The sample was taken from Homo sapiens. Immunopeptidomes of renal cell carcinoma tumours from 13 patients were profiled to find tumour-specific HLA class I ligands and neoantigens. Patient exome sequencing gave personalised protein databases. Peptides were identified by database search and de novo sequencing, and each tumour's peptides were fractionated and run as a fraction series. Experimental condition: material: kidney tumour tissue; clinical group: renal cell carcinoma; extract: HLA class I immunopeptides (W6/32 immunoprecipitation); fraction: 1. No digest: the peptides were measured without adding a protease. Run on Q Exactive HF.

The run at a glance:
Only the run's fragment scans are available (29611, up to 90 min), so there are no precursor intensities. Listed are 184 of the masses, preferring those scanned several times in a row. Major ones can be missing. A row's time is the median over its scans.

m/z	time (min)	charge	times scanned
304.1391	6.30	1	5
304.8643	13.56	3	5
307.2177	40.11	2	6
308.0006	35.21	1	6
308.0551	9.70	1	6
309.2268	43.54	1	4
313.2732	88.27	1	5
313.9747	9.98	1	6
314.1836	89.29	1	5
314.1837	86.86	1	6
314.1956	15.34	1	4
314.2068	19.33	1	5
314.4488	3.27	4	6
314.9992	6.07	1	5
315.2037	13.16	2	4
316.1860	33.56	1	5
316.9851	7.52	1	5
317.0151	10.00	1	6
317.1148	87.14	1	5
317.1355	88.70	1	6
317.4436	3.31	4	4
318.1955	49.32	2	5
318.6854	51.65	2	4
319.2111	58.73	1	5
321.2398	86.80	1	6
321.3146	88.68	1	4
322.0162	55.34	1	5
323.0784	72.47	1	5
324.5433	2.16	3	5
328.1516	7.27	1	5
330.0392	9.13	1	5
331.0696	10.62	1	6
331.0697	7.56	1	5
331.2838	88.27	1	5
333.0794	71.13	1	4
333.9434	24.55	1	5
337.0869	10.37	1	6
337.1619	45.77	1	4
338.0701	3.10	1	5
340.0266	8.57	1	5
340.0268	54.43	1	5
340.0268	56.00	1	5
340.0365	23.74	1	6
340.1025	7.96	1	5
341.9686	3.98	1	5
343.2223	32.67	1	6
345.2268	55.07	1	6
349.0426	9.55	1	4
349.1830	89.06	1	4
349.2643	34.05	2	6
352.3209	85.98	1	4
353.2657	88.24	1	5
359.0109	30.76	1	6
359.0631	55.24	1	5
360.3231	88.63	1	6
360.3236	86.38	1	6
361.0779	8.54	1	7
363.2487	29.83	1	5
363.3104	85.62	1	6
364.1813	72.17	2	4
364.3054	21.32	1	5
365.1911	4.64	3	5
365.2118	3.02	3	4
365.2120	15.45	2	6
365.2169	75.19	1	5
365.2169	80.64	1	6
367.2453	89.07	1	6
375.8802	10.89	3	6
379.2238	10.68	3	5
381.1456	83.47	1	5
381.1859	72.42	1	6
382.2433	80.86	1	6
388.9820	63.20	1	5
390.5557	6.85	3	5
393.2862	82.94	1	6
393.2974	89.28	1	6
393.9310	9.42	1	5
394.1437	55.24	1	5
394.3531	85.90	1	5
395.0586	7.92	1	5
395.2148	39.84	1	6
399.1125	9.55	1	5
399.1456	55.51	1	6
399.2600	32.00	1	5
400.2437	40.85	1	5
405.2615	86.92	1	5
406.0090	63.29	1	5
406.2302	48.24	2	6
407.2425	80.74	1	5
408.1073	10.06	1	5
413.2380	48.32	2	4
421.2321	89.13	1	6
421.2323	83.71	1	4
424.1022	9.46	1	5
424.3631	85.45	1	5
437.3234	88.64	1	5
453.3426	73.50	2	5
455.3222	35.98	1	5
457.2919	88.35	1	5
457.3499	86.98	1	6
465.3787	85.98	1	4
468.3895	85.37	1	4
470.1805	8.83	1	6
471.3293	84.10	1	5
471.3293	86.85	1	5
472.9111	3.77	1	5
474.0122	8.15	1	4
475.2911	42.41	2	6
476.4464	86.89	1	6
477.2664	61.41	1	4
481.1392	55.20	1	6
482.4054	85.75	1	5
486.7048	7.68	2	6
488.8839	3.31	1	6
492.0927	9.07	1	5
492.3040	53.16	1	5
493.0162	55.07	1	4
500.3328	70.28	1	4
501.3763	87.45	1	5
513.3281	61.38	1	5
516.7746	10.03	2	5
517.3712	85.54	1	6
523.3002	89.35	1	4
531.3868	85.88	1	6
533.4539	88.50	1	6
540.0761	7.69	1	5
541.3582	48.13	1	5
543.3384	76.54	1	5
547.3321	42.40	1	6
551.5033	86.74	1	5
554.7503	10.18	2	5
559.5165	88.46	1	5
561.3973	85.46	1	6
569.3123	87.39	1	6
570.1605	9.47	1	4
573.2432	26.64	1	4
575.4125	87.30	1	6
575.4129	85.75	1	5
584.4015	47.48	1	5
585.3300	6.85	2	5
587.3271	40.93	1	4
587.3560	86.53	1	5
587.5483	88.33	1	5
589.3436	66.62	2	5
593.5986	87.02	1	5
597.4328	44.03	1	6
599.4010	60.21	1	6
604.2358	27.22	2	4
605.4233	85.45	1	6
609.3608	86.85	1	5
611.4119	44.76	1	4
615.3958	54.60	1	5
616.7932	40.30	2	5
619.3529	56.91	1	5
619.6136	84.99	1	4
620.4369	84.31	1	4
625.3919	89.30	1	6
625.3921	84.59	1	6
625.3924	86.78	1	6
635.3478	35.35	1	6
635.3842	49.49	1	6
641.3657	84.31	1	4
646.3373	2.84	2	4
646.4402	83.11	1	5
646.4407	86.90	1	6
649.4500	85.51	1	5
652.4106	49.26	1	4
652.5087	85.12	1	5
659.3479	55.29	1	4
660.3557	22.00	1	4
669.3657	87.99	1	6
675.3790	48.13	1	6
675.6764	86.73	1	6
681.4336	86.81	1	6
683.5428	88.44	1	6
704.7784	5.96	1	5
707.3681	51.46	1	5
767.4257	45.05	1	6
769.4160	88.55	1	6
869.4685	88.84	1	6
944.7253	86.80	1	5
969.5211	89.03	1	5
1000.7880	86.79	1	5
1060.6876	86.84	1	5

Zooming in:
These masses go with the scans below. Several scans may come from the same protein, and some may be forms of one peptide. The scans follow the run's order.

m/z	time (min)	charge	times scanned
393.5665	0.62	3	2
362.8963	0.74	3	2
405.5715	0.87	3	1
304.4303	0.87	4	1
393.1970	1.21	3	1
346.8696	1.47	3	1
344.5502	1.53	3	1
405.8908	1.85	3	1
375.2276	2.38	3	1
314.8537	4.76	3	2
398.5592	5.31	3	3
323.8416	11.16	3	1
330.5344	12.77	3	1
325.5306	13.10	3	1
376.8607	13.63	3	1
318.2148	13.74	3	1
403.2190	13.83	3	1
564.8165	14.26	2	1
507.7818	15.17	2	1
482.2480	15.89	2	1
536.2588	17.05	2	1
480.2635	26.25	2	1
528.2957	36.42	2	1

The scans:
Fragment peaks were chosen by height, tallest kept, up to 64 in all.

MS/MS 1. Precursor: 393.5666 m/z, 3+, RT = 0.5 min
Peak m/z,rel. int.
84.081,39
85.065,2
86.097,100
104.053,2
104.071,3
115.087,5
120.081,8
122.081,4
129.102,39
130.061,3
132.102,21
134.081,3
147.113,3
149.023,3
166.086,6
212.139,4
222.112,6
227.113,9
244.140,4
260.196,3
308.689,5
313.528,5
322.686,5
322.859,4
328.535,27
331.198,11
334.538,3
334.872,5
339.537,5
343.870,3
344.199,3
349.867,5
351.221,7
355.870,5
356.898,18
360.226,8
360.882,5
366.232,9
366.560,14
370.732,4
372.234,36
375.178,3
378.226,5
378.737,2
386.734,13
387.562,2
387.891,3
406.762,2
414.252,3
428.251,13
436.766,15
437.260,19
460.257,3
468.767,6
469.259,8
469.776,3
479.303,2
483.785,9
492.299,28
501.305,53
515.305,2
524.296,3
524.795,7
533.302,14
Interpretation: SRMIRKM(+15.99)KL
Confidence in the match: almost certain, 98%
From: Large ribosomal subunit protein eL18 (RPL18, Q07020)
Peak annotations:
84.081,Imm-K-NH3
86.097,Imm-L/I
104.053,Imm-M
132.102,y_1
227.113,b_2-NH3
244.140,b_2
260.196,y_2
322.686,b_5 2+
372.234,parent-CH4SO 3+
375.178,b_3
378.226,b_6-NH3 2+
386.734,b_6 2+
387.562,parent-H2O 3+
387.891,parent-NH3 3+
460.257,b_7 2+
524.296,b_8 2+

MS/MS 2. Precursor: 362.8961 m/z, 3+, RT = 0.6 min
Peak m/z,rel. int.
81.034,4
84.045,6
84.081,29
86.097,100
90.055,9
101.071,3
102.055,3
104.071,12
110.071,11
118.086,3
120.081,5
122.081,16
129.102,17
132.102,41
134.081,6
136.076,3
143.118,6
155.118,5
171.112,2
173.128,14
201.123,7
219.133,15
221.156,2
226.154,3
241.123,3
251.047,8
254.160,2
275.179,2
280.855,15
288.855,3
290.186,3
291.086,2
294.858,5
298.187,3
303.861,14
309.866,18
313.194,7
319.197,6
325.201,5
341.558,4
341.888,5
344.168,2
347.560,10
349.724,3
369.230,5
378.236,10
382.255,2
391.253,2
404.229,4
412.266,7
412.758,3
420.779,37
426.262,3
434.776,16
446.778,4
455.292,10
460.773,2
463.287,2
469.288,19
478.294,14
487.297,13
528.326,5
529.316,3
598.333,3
Interpretation: RRKEKGLSL
Confidence in the match: almost certain, 99%
From: Fasciculation and elongation protein zeta-1 (FEZ1, Q99689)
Peak annotations:
84.045,Imm-E-H2O
84.081,Imm-K-NH3
86.097,Imm-L/I
102.055,Imm-E
132.102,y_1
201.123,y_2-H2O
219.133,y_2
221.156,b_3 2+
349.724,b_5 2+
369.230,b_6-H2O 2+
378.236,b_6 2+
426.262,b_7-NH3 2+
434.776,b_7 2+
469.288,b_8-H2O 2+
478.294,b_8 2+

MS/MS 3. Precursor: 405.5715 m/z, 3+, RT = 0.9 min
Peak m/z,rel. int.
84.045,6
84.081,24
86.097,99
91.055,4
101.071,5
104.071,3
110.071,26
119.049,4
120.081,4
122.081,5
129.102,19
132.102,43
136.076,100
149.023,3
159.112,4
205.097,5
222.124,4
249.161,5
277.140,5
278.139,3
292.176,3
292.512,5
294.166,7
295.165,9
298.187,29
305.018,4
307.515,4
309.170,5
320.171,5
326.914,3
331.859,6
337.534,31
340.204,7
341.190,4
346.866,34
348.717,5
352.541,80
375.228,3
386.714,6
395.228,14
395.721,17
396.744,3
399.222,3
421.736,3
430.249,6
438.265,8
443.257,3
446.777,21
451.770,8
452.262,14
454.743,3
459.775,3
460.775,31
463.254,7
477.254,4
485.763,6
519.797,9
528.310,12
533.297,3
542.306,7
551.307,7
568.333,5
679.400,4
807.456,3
Interpretation: HRKEKQLYL
Confidence in the match: almost certain, 99%
From: Tetratricopeptide repeat protein 9C (TTC9C, Q8N5M4)
Peak annotations:
84.045,Imm-E-H2O
84.081,Imm-K-NH3
86.097,Imm-L/I
101.071,Imm-Q
110.071,Imm-H
132.102,y_1
136.076,Imm-Y
277.140,b_2-NH3
294.166,b_2
295.165,y_2
340.204,b_5 2+
395.228,b_6-H2O 2+
395.721,b_6-NH3 2+
451.770,b_7-H2O 2+
452.262,b_7-NH3 2+
460.775,b_7 2+
533.297,b_4-H2O
542.306,b_8 2+
551.307,b_4
679.400,b_5
807.456,b_6

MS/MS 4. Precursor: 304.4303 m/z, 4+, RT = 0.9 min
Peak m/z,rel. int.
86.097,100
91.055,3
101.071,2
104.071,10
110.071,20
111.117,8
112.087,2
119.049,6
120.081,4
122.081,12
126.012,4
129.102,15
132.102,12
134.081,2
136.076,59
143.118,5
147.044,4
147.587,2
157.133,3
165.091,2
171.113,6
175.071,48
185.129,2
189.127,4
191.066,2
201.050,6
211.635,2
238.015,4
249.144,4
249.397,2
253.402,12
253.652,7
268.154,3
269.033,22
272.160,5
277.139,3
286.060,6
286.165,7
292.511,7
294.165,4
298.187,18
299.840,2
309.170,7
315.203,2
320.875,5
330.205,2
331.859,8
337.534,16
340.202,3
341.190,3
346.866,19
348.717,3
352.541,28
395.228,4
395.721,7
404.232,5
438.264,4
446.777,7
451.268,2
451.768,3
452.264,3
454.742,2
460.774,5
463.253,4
The same neutral mass as scan 3, in a different charge state and at about the same time. The peaks in common include that scan's b_2, b_5 2+, b_7 2+ and y_1.
Interpretation: HRKEKQLYL
Confidence in the match: almost certain, 98%
From: Tetratricopeptide repeat protein 9C (TTC9C, Q8N5M4)
Peak annotations:
86.097,Imm-L/I
101.071,Imm-Q
110.071,Imm-H
112.087,Imm-R-NH3
132.102,y_1
136.076,Imm-Y
147.587,b_2 2+
211.635,b_3 2+
277.139,b_2-NH3
294.165,b_2
340.202,b_5 2+
395.228,b_6-H2O 2+
395.721,b_6-NH3 2+
404.232,b_6 2+
451.768,b_7-H2O 2+
452.264,b_7-NH3 2+
460.774,b_7 2+

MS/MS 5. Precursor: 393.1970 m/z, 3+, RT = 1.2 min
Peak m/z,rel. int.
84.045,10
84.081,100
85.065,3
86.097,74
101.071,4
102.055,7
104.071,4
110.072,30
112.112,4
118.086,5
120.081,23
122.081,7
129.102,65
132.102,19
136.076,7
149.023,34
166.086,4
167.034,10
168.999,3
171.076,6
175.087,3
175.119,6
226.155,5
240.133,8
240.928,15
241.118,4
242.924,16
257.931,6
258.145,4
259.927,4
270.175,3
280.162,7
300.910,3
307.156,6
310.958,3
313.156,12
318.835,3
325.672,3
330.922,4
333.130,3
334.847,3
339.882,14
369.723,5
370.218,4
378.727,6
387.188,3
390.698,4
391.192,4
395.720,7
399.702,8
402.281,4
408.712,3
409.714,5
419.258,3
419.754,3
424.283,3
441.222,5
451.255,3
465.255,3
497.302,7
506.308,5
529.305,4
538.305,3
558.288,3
Interpretation: KEEGPKEM(+15.99)TL
Confidence in the match: highly likely, 90%
From: SERPINE1 mRNA-binding protein 1 (SERBP1, Q8NC51)
Peak annotations:
84.045,Imm-E-H2O
84.081,Imm-K-NH3
86.097,Imm-L/I
102.055,Imm-E
132.102,y_1
240.133,b_2-H2O
241.118,b_2-NH3
258.145,b_2
387.188,b_3
390.698,b_7-H2O 2+
391.192,b_7-NH3 2+
399.702,b_7 2+

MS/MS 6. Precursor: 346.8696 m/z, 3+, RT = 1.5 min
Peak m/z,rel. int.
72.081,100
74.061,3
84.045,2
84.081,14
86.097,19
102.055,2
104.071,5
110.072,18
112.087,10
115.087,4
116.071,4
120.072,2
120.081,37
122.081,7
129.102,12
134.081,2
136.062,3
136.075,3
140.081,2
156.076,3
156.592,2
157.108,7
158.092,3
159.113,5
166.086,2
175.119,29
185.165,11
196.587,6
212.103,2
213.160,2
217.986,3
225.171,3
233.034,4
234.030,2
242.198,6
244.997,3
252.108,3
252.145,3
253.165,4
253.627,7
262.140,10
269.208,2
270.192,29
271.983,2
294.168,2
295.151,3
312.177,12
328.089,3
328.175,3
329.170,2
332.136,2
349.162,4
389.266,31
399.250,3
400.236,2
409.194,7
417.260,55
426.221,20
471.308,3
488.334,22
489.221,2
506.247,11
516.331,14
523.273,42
Interpretation: RLFVPNHR
Confidence in the match: almost certain, 99%
From: Selenoprotein N (SELENON, Q9NZV5)
Peak annotations:
72.081,Imm-V
86.097,Imm-L/I
110.072,Imm-H
112.087,Imm-R-NH3
120.081,Imm-F
156.592,y_2 2+
157.108,y_1-H2O
158.092,y_1-NH3
175.119,y_1
212.103,internal-PN
242.198,a_2
252.108,internal-NH
253.165,b_2-NH3
253.627,y_4-NH3 2+
262.140,y_4 2+
270.192,b_2
294.168,y_2-H2O
295.151,y_2-NH3
312.177,y_2
349.162,internal-PNH
389.266,a_3
399.250,b_3-H2O
400.236,b_3-NH3
409.194,y_3-NH3
417.260,b_3
426.221,y_3
488.334,a_4
506.247,y_4-NH3
516.331,b_4
523.273,y_4

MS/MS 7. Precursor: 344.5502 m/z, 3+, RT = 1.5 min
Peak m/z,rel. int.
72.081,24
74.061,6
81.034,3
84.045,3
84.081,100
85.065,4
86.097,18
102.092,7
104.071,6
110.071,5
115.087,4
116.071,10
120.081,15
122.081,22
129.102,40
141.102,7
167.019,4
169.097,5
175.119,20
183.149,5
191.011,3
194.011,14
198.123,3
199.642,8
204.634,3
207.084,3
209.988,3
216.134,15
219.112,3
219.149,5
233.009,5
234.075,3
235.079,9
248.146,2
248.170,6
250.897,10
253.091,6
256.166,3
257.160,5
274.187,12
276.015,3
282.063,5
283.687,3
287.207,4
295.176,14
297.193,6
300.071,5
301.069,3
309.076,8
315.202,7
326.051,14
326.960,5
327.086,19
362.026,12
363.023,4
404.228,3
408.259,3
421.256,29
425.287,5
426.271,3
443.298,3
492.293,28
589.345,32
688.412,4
Interpretation: KSKVPAFVR
Confidence in the match: almost certain, 99%
From: Phosphatidylinositol transfer protein beta isoform (PITPNB, P48739)
Peak annotations:
72.081,Imm-V
84.081,Imm-K-NH3
120.081,Imm-F
175.119,y_1
198.123,b_2-H2O
216.134,b_2
257.160,y_2-NH3
274.187,y_2
295.176,y_5 2+
297.193,b_6-H2O 2+
315.202,internal-SKV
404.228,y_3-NH3
421.256,y_3
425.287,b_4-H2O
426.271,b_4-NH3
443.298,b_4
492.293,y_4
589.345,y_5
688.412,y_6

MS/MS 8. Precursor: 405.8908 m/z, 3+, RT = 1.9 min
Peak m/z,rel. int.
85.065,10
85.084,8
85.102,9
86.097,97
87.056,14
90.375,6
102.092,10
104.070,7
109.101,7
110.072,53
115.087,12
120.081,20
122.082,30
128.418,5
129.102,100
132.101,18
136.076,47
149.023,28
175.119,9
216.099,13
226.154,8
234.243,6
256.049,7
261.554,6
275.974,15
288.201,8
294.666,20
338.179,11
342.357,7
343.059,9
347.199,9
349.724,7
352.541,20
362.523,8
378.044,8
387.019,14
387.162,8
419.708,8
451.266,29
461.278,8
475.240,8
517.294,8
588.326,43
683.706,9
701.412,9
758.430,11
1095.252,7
Interpretation: KTNNGIHYRL
Confidence in the match: almost certain, 99%
From: Transcription factor COE4 (EBF4, Q9BQW3) (or a close relative)
Peak annotations:
86.097,Imm-L/I
87.056,Imm-N
110.072,Imm-H
132.101,y_1
136.076,Imm-Y
216.099,internal-TN
288.201,y_2
294.666,y_4 2+
387.162,internal-TNNG
451.266,y_3
588.326,y_4
701.412,y_5
758.430,y_6

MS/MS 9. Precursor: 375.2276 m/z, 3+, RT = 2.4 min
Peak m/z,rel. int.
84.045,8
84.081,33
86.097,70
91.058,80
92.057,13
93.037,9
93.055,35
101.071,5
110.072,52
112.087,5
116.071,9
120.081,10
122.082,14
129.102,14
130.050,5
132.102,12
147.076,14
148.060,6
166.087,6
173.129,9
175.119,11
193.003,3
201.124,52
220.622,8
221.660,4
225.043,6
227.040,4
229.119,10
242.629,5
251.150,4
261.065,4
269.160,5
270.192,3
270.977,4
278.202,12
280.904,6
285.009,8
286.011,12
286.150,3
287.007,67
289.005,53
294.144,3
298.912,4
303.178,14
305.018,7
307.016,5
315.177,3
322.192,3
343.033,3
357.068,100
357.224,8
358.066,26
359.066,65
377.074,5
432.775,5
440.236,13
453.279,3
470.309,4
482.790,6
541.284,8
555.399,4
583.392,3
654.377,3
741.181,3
Interpretation: SLRLLTHQR
Confidence in the match: almost certain, 99%
From: Condensin-2 complex subunit H2 (NCAPH2, Q6IBW4)
Peak annotations:
84.045,Imm-Q-NH3
86.097,Imm-L/I
101.071,Imm-Q
110.072,Imm-H
112.087,Imm-R-NH3
173.129,a_2
175.119,y_1
201.124,b_2
220.622,y_3 2+
286.150,y_2-NH3
303.178,y_2
357.224,b_3
440.236,y_3
453.279,b_4-NH3
470.309,b_4
541.284,y_4
555.399,a_5
583.392,b_5

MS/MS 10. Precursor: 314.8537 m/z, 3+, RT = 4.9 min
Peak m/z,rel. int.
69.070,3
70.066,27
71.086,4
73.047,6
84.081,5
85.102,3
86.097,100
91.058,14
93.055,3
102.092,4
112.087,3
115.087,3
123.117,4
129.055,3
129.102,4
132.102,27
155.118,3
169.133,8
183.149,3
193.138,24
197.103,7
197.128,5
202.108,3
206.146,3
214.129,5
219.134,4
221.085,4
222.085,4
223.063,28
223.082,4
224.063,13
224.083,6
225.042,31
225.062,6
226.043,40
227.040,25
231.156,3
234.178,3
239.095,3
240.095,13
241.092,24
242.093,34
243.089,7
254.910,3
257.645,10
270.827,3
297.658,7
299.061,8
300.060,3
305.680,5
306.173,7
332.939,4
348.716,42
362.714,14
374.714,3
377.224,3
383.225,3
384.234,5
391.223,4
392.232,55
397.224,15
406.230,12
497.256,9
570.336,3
Interpretation: GRSGRPLSL
Confidence in the match: highly likely, 95%
From: Protein jagged-1 (JAG1, P78504)
Peak annotations:
70.066,Imm-P
86.097,Imm-L/I
112.087,Imm-R-NH3
132.102,y_1
197.103,b_2-NH3
214.129,b_2
219.134,y_2
257.645,b_5 2+
297.658,b_6-NH3 2+
306.173,b_6 2+
362.714,b_7 2+
397.224,b_8-H2O 2+
406.230,b_8 2+
497.256,b_5-NH3

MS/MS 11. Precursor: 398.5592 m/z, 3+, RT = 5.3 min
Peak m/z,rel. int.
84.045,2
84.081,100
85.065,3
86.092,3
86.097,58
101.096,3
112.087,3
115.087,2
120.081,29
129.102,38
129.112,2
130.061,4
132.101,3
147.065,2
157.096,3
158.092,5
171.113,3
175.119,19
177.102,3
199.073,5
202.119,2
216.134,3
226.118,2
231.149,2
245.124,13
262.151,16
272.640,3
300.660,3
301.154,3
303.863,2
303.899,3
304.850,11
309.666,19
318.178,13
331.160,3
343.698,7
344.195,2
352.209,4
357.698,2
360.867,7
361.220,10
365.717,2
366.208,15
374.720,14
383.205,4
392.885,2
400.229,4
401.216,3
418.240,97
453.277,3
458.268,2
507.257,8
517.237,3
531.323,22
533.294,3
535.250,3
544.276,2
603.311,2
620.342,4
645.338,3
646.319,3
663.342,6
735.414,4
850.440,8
Interpretation: KSKDGFLGVSR
Confidence in the match: almost certain, 99%
From: Selenoprotein N (SELENON, Q9NZV5)
Peak annotations:
84.081,Imm-K-NH3
86.097,Imm-L/I
112.087,Imm-R-NH3
120.081,Imm-F
129.102,internal-GV-CO
129.112,Imm-R
157.096,internal-GV
158.092,y_1-NH3
171.113,internal-LG
175.119,y_1
216.134,b_2
245.124,y_2-NH3
262.151,y_2
318.178,internal-GFL
331.160,internal-SKD
344.195,y_3-NH3
361.220,y_3
392.885,parent-NH3 3+
400.229,y_4-H2O
401.216,y_4-NH3
418.240,y_4
531.323,y_5
645.338,b_6-H2O
646.319,b_6-NH3
663.342,b_6
735.414,y_7
850.440,y_8

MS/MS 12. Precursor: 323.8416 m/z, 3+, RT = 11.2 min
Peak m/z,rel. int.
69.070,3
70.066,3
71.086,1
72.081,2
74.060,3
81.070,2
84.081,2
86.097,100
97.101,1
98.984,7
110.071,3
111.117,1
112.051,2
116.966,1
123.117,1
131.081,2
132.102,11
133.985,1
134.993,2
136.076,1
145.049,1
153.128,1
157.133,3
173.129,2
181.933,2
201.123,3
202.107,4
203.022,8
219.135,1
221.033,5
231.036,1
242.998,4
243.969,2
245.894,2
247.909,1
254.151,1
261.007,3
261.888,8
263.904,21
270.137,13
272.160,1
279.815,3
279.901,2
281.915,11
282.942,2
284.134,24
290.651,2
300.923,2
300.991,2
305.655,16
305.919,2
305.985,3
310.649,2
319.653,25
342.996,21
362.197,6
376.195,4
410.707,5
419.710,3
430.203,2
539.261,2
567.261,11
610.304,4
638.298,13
Interpretation: SARDHAISL
Confidence in the match: almost certain, 99%
From: Protein PRRC2C (PRRC2C, Q9Y520)
Peak annotations:
86.097,Imm-L/I
110.071,Imm-H
131.081,a_2
132.102,y_1
201.123,y_2-H2O
219.135,y_2
254.151,internal-AIS-H2O
272.160,internal-AIS
284.134,b_5 2+
310.649,b_6-H2O 2+
319.653,b_6 2+
376.195,b_7 2+
410.707,b_8-H2O 2+
419.710,b_8 2+
430.203,b_4
567.261,b_5
610.304,a_6
638.298,b_6

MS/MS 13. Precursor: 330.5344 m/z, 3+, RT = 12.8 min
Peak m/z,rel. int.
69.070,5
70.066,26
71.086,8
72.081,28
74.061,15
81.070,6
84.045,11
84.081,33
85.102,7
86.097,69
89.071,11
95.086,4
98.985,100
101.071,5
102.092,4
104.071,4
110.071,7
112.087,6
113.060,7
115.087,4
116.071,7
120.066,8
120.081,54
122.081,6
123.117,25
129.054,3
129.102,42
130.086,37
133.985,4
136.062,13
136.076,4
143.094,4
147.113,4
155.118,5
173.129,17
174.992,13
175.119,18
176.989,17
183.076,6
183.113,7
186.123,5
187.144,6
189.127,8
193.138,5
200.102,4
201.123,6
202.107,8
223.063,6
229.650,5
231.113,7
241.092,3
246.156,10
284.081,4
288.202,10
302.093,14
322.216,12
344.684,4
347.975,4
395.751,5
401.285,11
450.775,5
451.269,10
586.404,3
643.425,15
Interpretation: AQFGGKILR
Confidence in the match: almost certain, 99%
From: PHD and RING finger domain-containing protein 1 (PHRF1, Q9P1Y6)
Peak annotations:
84.045,Imm-Q-NH3
84.081,Imm-K-NH3
86.097,Imm-L/I
101.071,Imm-Q
112.087,Imm-R-NH3
120.081,Imm-F
175.119,y_1
183.076,b_2-NH3
200.102,b_2
288.202,y_2
322.216,y_6 2+
395.751,y_7 2+
401.285,y_3
451.269,y_8-NH3 2+
586.404,y_5
643.425,y_6

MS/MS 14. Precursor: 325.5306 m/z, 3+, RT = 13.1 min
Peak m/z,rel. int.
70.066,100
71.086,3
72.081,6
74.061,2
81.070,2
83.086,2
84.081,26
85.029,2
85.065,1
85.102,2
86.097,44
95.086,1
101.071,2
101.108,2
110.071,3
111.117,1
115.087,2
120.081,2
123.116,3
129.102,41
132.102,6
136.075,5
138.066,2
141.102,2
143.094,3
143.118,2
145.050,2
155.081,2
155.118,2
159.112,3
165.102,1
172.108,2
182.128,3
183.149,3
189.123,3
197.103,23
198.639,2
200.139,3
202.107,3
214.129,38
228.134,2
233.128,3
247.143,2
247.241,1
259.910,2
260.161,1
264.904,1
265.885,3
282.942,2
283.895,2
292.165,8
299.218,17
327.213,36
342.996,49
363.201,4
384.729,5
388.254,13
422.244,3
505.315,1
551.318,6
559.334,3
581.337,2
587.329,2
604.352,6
Interpretation: GRLPYKAGL
Confidence in the match: almost certain, 99%
From: Arf-GAP with Rho-GAP domain, ANK repeat and PH domain-containing protein 1 (ARAP1, Q96P48)
Peak annotations:
70.066,Imm-P
84.081,Imm-K-NH3
86.097,Imm-L/I
101.108,Imm-K
132.102,y_1
136.075,Imm-Y
189.123,y_2
197.103,b_2-NH3
200.139,internal-KA
214.129,b_2
260.161,y_3
292.165,internal-YK
299.218,a_3
327.213,b_3
363.201,internal-YKA
384.729,b_7-H2O 2+
388.254,y_4
422.244,b_8 2+
551.318,y_5
559.334,a_5
587.329,b_5

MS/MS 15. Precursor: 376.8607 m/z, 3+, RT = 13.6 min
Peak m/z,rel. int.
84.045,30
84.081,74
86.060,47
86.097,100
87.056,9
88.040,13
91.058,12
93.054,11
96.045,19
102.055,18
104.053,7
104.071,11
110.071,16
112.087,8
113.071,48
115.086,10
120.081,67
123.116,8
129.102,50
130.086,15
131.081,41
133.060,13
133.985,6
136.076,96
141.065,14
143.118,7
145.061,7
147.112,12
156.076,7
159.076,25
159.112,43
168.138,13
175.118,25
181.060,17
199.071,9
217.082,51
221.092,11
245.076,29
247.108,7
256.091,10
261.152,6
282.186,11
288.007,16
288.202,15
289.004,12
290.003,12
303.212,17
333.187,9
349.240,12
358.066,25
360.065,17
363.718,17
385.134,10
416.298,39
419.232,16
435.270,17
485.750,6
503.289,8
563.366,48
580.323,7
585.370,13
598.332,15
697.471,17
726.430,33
Interpretation: GTDEYFIRK
Confidence in the match: almost certain, 99%
From: Acetylcholine receptor subunit beta (CHRNB1, P11230)
Peak annotations:
84.045,Imm-E-H2O
84.081,Imm-K-NH3
86.097,Imm-L/I
88.040,Imm-D
102.055,Imm-E
112.087,Imm-R-NH3
120.081,Imm-F
129.102,y_1-H2O
130.086,y_1-NH3
131.081,a_2
136.076,Imm-Y
141.065,b_2-H2O
147.112,y_1
159.076,b_2
199.071,internal-TD-H2O
217.082,internal-TD
245.076,internal-DE
256.091,b_3-H2O
282.186,y_4 2+
303.212,y_2
363.718,y_5 2+
385.134,b_4-H2O
416.298,y_3
419.232,y_6-H2O 2+
485.750,y_7 2+
563.366,y_4
580.323,internal-YFIR
726.430,y_5

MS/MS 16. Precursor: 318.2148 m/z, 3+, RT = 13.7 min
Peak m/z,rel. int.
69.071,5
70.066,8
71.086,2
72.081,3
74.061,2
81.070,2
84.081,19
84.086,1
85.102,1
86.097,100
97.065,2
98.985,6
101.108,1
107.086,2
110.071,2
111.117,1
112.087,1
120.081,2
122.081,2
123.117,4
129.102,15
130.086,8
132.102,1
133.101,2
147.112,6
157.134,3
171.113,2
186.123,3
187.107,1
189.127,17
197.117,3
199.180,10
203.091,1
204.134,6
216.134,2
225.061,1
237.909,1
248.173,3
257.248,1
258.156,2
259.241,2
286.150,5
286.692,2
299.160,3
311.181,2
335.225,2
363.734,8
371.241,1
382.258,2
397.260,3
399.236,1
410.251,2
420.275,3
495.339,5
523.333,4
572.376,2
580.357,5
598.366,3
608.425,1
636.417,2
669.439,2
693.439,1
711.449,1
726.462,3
Interpretation: LLGPRVIGK
Confidence in the match: almost certain, 99%
From: Ciliary microtubule associated protein 1B (CIMAP1B, A8MYP8)
Peak annotations:
70.066,Imm-P
72.081,Imm-V
74.061,y_1 2+
84.081,Imm-K-NH3
86.097,Imm-L/I
101.108,Imm-K
112.087,Imm-R-NH3
129.102,y_1-H2O
130.086,y_1-NH3
147.112,y_1
171.113,internal-LG
186.123,y_2-H2O
187.107,y_2-NH3
199.180,a_2
204.134,y_2
311.181,internal-GPR
335.225,y_6 2+
363.734,y_7 2+
410.251,internal-GPRV
420.275,y_8 2+
523.333,internal-PRVIG
608.425,a_6
636.417,b_6
669.439,y_6
726.462,y_7

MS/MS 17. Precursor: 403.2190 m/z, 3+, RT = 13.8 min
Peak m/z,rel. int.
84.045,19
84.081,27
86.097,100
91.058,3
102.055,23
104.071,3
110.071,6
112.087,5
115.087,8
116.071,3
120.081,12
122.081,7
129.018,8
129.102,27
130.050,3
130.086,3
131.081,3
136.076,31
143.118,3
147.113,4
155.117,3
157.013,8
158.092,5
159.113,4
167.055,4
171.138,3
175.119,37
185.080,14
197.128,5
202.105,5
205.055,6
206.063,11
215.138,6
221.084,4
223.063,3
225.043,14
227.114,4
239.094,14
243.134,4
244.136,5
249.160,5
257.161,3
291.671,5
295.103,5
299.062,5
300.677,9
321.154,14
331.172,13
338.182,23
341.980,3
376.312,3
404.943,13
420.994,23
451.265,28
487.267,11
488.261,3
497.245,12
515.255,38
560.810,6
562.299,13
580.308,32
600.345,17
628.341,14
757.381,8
Interpretation: SSRPSIEIYR
Confidence in the match: almost certain, 99%
From: Zinc finger CCCH domain-containing protein 14 (ZC3H14, Q6PJT7)
Peak annotations:
84.045,Imm-E-H2O
86.097,Imm-L/I
102.055,Imm-E
112.087,Imm-R-NH3
136.076,Imm-Y
158.092,y_1-NH3
175.119,y_1
215.138,internal-IE-CO
243.134,internal-IE
321.154,y_2-NH3
331.172,b_3
338.182,y_2
451.265,y_3
497.245,b_5-H2O
515.255,b_5
560.810,y_9 2+
562.299,y_4-H2O
580.308,y_4
600.345,a_6
628.341,b_6
757.381,b_7

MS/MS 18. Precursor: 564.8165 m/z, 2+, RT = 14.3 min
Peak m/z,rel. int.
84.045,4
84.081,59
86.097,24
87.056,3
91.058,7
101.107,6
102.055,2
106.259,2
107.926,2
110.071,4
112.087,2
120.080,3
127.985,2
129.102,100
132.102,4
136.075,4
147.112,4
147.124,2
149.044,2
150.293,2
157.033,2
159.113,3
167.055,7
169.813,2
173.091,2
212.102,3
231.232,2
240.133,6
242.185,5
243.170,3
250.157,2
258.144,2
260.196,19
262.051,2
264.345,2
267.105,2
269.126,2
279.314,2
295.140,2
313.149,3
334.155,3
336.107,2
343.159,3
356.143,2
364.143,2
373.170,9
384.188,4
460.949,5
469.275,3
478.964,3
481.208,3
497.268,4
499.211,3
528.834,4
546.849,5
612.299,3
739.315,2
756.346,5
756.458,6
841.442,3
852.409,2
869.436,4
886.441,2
Interpretation: KEDPNTALKL
Confidence in the match: almost certain, 99%
From: G-protein coupled receptor-associated sorting protein 2 (GPRASP2, Q96D09)
Peak annotations:
84.045,Imm-E-H2O
84.081,Imm-K-NH3
86.097,Imm-L/I
87.056,Imm-N
101.107,a_1
102.055,Imm-E
132.102,y_1
240.133,b_2-H2O
242.185,y_2-H2O
243.170,y_2-NH3
258.144,b_2
260.196,y_2
295.140,internal-PNT-H2O
313.149,internal-PNT
334.155,b_6-H2O 2+
343.159,b_6 2+
356.143,b_3-NH3
373.170,b_3
384.188,internal-PNTA
497.268,internal-PNTAL
739.315,b_7-NH3
756.346,b_7
756.458,y_7
841.442,a_8
852.409,b_8-NH3
869.436,b_8

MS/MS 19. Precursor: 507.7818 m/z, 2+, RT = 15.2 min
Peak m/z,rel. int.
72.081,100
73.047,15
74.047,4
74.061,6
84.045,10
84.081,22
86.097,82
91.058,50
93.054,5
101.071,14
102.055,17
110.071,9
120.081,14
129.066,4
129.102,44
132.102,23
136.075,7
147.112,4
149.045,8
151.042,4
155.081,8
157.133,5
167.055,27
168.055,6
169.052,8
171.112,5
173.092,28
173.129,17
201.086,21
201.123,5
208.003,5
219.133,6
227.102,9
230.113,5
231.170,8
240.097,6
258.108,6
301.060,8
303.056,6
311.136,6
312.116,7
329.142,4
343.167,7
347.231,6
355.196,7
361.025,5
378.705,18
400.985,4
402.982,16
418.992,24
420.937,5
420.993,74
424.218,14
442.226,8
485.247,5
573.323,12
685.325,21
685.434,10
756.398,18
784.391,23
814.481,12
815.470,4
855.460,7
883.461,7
Interpretation: AEEARQVVL
Confidence in the match: more likely than not, 80%
Close rivals: something unlisted - less likely, 20%
From: EF-hand and coiled-coil domain-containing protein 1 (EFCC1, Q9HA90), if the peptide is right
Peak annotations:
72.081,Imm-V
84.045,Imm-E-H2O
86.097,Imm-L/I
101.071,Imm-Q
102.055,Imm-E
132.102,y_1
173.092,a_2
201.086,b_2
231.170,y_2
312.116,b_3-H2O
343.167,b_6 2+
485.247,internal-EARQ
685.325,b_6
685.434,y_6
756.398,a_7
784.391,b_7
814.481,y_7
883.461,b_8

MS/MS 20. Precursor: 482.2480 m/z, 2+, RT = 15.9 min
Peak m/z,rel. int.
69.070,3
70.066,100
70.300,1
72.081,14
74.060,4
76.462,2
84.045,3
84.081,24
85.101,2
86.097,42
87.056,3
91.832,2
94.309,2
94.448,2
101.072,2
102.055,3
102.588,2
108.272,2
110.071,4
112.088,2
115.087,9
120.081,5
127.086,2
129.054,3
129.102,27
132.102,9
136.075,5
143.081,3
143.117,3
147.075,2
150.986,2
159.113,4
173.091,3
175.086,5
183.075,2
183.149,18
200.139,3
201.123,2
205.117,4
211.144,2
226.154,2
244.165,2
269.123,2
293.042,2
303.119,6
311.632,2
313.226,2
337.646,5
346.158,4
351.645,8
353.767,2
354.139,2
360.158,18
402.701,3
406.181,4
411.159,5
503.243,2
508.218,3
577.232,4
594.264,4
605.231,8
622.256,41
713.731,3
Interpretation: SEHGPNPIL
Confidence in the match: highly likely, 85%
Close rivals: something unlisted - less likely, 15%
From: Histone deacetylase 7 (HDAC7, Q8WUI4)
Peak annotations:
70.066,Imm-P
84.045,Imm-E-H2O
86.097,Imm-L/I
87.056,Imm-N
102.055,Imm-E
110.071,Imm-H
132.102,y_1
183.149,internal-PI-CO
211.144,internal-PI
269.123,internal-GPN
303.119,b_6-NH3 2+
311.632,b_6 2+
351.645,b_7-NH3 2+
354.139,b_3
360.158,b_7 2+
406.181,internal-HGPN
411.159,b_4
508.218,b_5
594.264,a_6
605.231,b_6-NH3
622.256,b_6

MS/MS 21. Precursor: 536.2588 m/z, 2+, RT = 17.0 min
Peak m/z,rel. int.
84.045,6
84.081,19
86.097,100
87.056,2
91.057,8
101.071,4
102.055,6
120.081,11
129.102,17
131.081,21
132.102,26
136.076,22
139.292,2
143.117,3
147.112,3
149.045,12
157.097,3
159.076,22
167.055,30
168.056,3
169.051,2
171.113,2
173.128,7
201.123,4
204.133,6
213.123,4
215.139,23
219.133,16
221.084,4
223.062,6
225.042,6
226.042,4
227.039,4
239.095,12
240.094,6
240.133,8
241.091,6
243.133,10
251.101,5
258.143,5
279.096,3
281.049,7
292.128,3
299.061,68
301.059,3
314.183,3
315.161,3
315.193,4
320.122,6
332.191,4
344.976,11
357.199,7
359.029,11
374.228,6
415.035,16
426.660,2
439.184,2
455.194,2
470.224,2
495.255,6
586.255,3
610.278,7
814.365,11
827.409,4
Interpretation: SAVGFDYQGK
Confidence in the match: almost certain, 99%
From: Src substrate cortactin (CTTN, Q14247)
Peak annotations:
84.045,Imm-Q-NH3
84.081,Imm-K-NH3
101.071,Imm-Q
120.081,Imm-F
129.102,y_1-H2O
131.081,a_2
136.076,Imm-Y
147.112,y_1
159.076,b_2
204.133,y_2
240.133,b_3-H2O
258.143,b_3
314.183,y_3-H2O
315.161,b_4
332.191,y_3
495.255,y_4
610.278,y_5
814.365,y_7

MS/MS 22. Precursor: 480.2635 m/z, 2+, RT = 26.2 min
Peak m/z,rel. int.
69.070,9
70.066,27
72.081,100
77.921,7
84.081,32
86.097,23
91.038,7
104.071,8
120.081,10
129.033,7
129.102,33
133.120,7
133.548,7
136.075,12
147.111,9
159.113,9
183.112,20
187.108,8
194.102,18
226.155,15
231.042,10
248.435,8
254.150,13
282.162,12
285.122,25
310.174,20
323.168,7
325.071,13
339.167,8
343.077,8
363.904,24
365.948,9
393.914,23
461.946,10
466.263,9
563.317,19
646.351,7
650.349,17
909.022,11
Interpretation: (-17.03)-QVVSPGVYK
Confidence in the match: almost certain, 99%
From: Ciliary microtubule associated protein 1B (CIMAP1B, A8MYP8)
Peak annotations:
70.066,Imm-P
72.081,Imm-V
84.081,Imm-K-NH3
129.102,y_1-H2O
136.075,Imm-Y
147.111,y_1
183.112,a_2
254.150,internal-PGV
282.162,y_5 2+
310.174,b_3
466.263,y_4
563.317,y_5
650.349,b_7

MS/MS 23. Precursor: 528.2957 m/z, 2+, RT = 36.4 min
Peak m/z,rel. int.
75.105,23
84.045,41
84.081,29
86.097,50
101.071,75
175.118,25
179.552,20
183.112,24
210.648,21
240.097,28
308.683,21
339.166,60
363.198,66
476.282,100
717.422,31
Interpretation: (-17.03)-QVQQILTSR
Confidence in the match: almost certain, 98%
From: E3 SUMO-protein ligase PIAS3 (PIAS3, Q9Y6X2)
Peak annotations:
84.045,a_1
86.097,Imm-L/I
101.071,Imm-Q
175.118,y_1
183.112,a_2
339.166,b_3
363.198,y_3
476.282,y_4
717.422,y_6

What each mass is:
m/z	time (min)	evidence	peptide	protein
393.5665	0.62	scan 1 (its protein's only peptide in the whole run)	SRMIRKM(+15.99)KL	RPL18 (rests on one peptide)
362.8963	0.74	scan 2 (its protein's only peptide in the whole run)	RRKEKGLSL	FEZ1 (rests on one peptide)
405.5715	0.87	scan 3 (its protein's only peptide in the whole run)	HRKEKQLYL	TTC9C (rests on one peptide)
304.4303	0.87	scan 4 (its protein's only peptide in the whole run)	HRKEKQLYL	TTC9C (rests on one peptide)
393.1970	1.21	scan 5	KEEGPKEM(+15.99)TL	SERBP1
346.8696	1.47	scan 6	RLFVPNHR	SELENON
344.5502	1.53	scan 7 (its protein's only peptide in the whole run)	KSKVPAFVR	PITPNB (rests on one peptide)
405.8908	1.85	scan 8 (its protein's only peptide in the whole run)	KTNNGIHYRL	EBF4 (or a close relative) (rests on one peptide)
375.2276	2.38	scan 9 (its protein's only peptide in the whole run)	SLRLLTHQR	NCAPH2 (rests on one peptide)
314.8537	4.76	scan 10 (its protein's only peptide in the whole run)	GRSGRPLSL	JAG1 (rests on one peptide)
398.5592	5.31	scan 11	KSKDGFLGVSR	SELENON
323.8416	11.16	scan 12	SARDHAISL	PRRC2C
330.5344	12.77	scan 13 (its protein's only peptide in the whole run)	AQFGGKILR	PHRF1 (rests on one peptide)
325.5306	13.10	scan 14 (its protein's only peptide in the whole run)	GRLPYKAGL	ARAP1 (rests on one peptide)
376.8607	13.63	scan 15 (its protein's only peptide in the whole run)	GTDEYFIRK	CHRNB1 (rests on one peptide)
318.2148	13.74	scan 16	LLGPRVIGK	CIMAP1B
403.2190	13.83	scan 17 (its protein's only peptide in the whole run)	SSRPSIEIYR	ZC3H14 (rests on one peptide)
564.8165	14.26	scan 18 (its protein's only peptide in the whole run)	KEDPNTALKL	GPRASP2 (rests on one peptide)
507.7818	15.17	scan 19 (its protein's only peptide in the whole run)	AEEARQVVL (uncertain)	EFCC1, if the peptide is right (rests on one peptide)
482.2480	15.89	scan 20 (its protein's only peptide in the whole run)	SEHGPNPIL	HDAC7 (rests on one peptide)
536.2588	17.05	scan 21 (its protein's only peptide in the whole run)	SAVGFDYQGK	CTTN (rests on one peptide)
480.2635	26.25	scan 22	(-17.03)-QVVSPGVYK	CIMAP1B
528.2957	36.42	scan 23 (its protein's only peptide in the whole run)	(-17.03)-QVQQILTSR	PIAS3 (rests on one peptide)

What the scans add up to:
- Scans 6 and 11: 2 peptides of Selenoprotein N (SELENON, Q9NZV5). These scans cover residues 172-182 and 330-337 of its 590 residues.
- Scans 16 and 22: 2 peptides of Ciliary microtubule associated protein 1B (CIMAP1B, A8MYP8). These scans cover residues 149-157 and 188-196 of its 253 residues.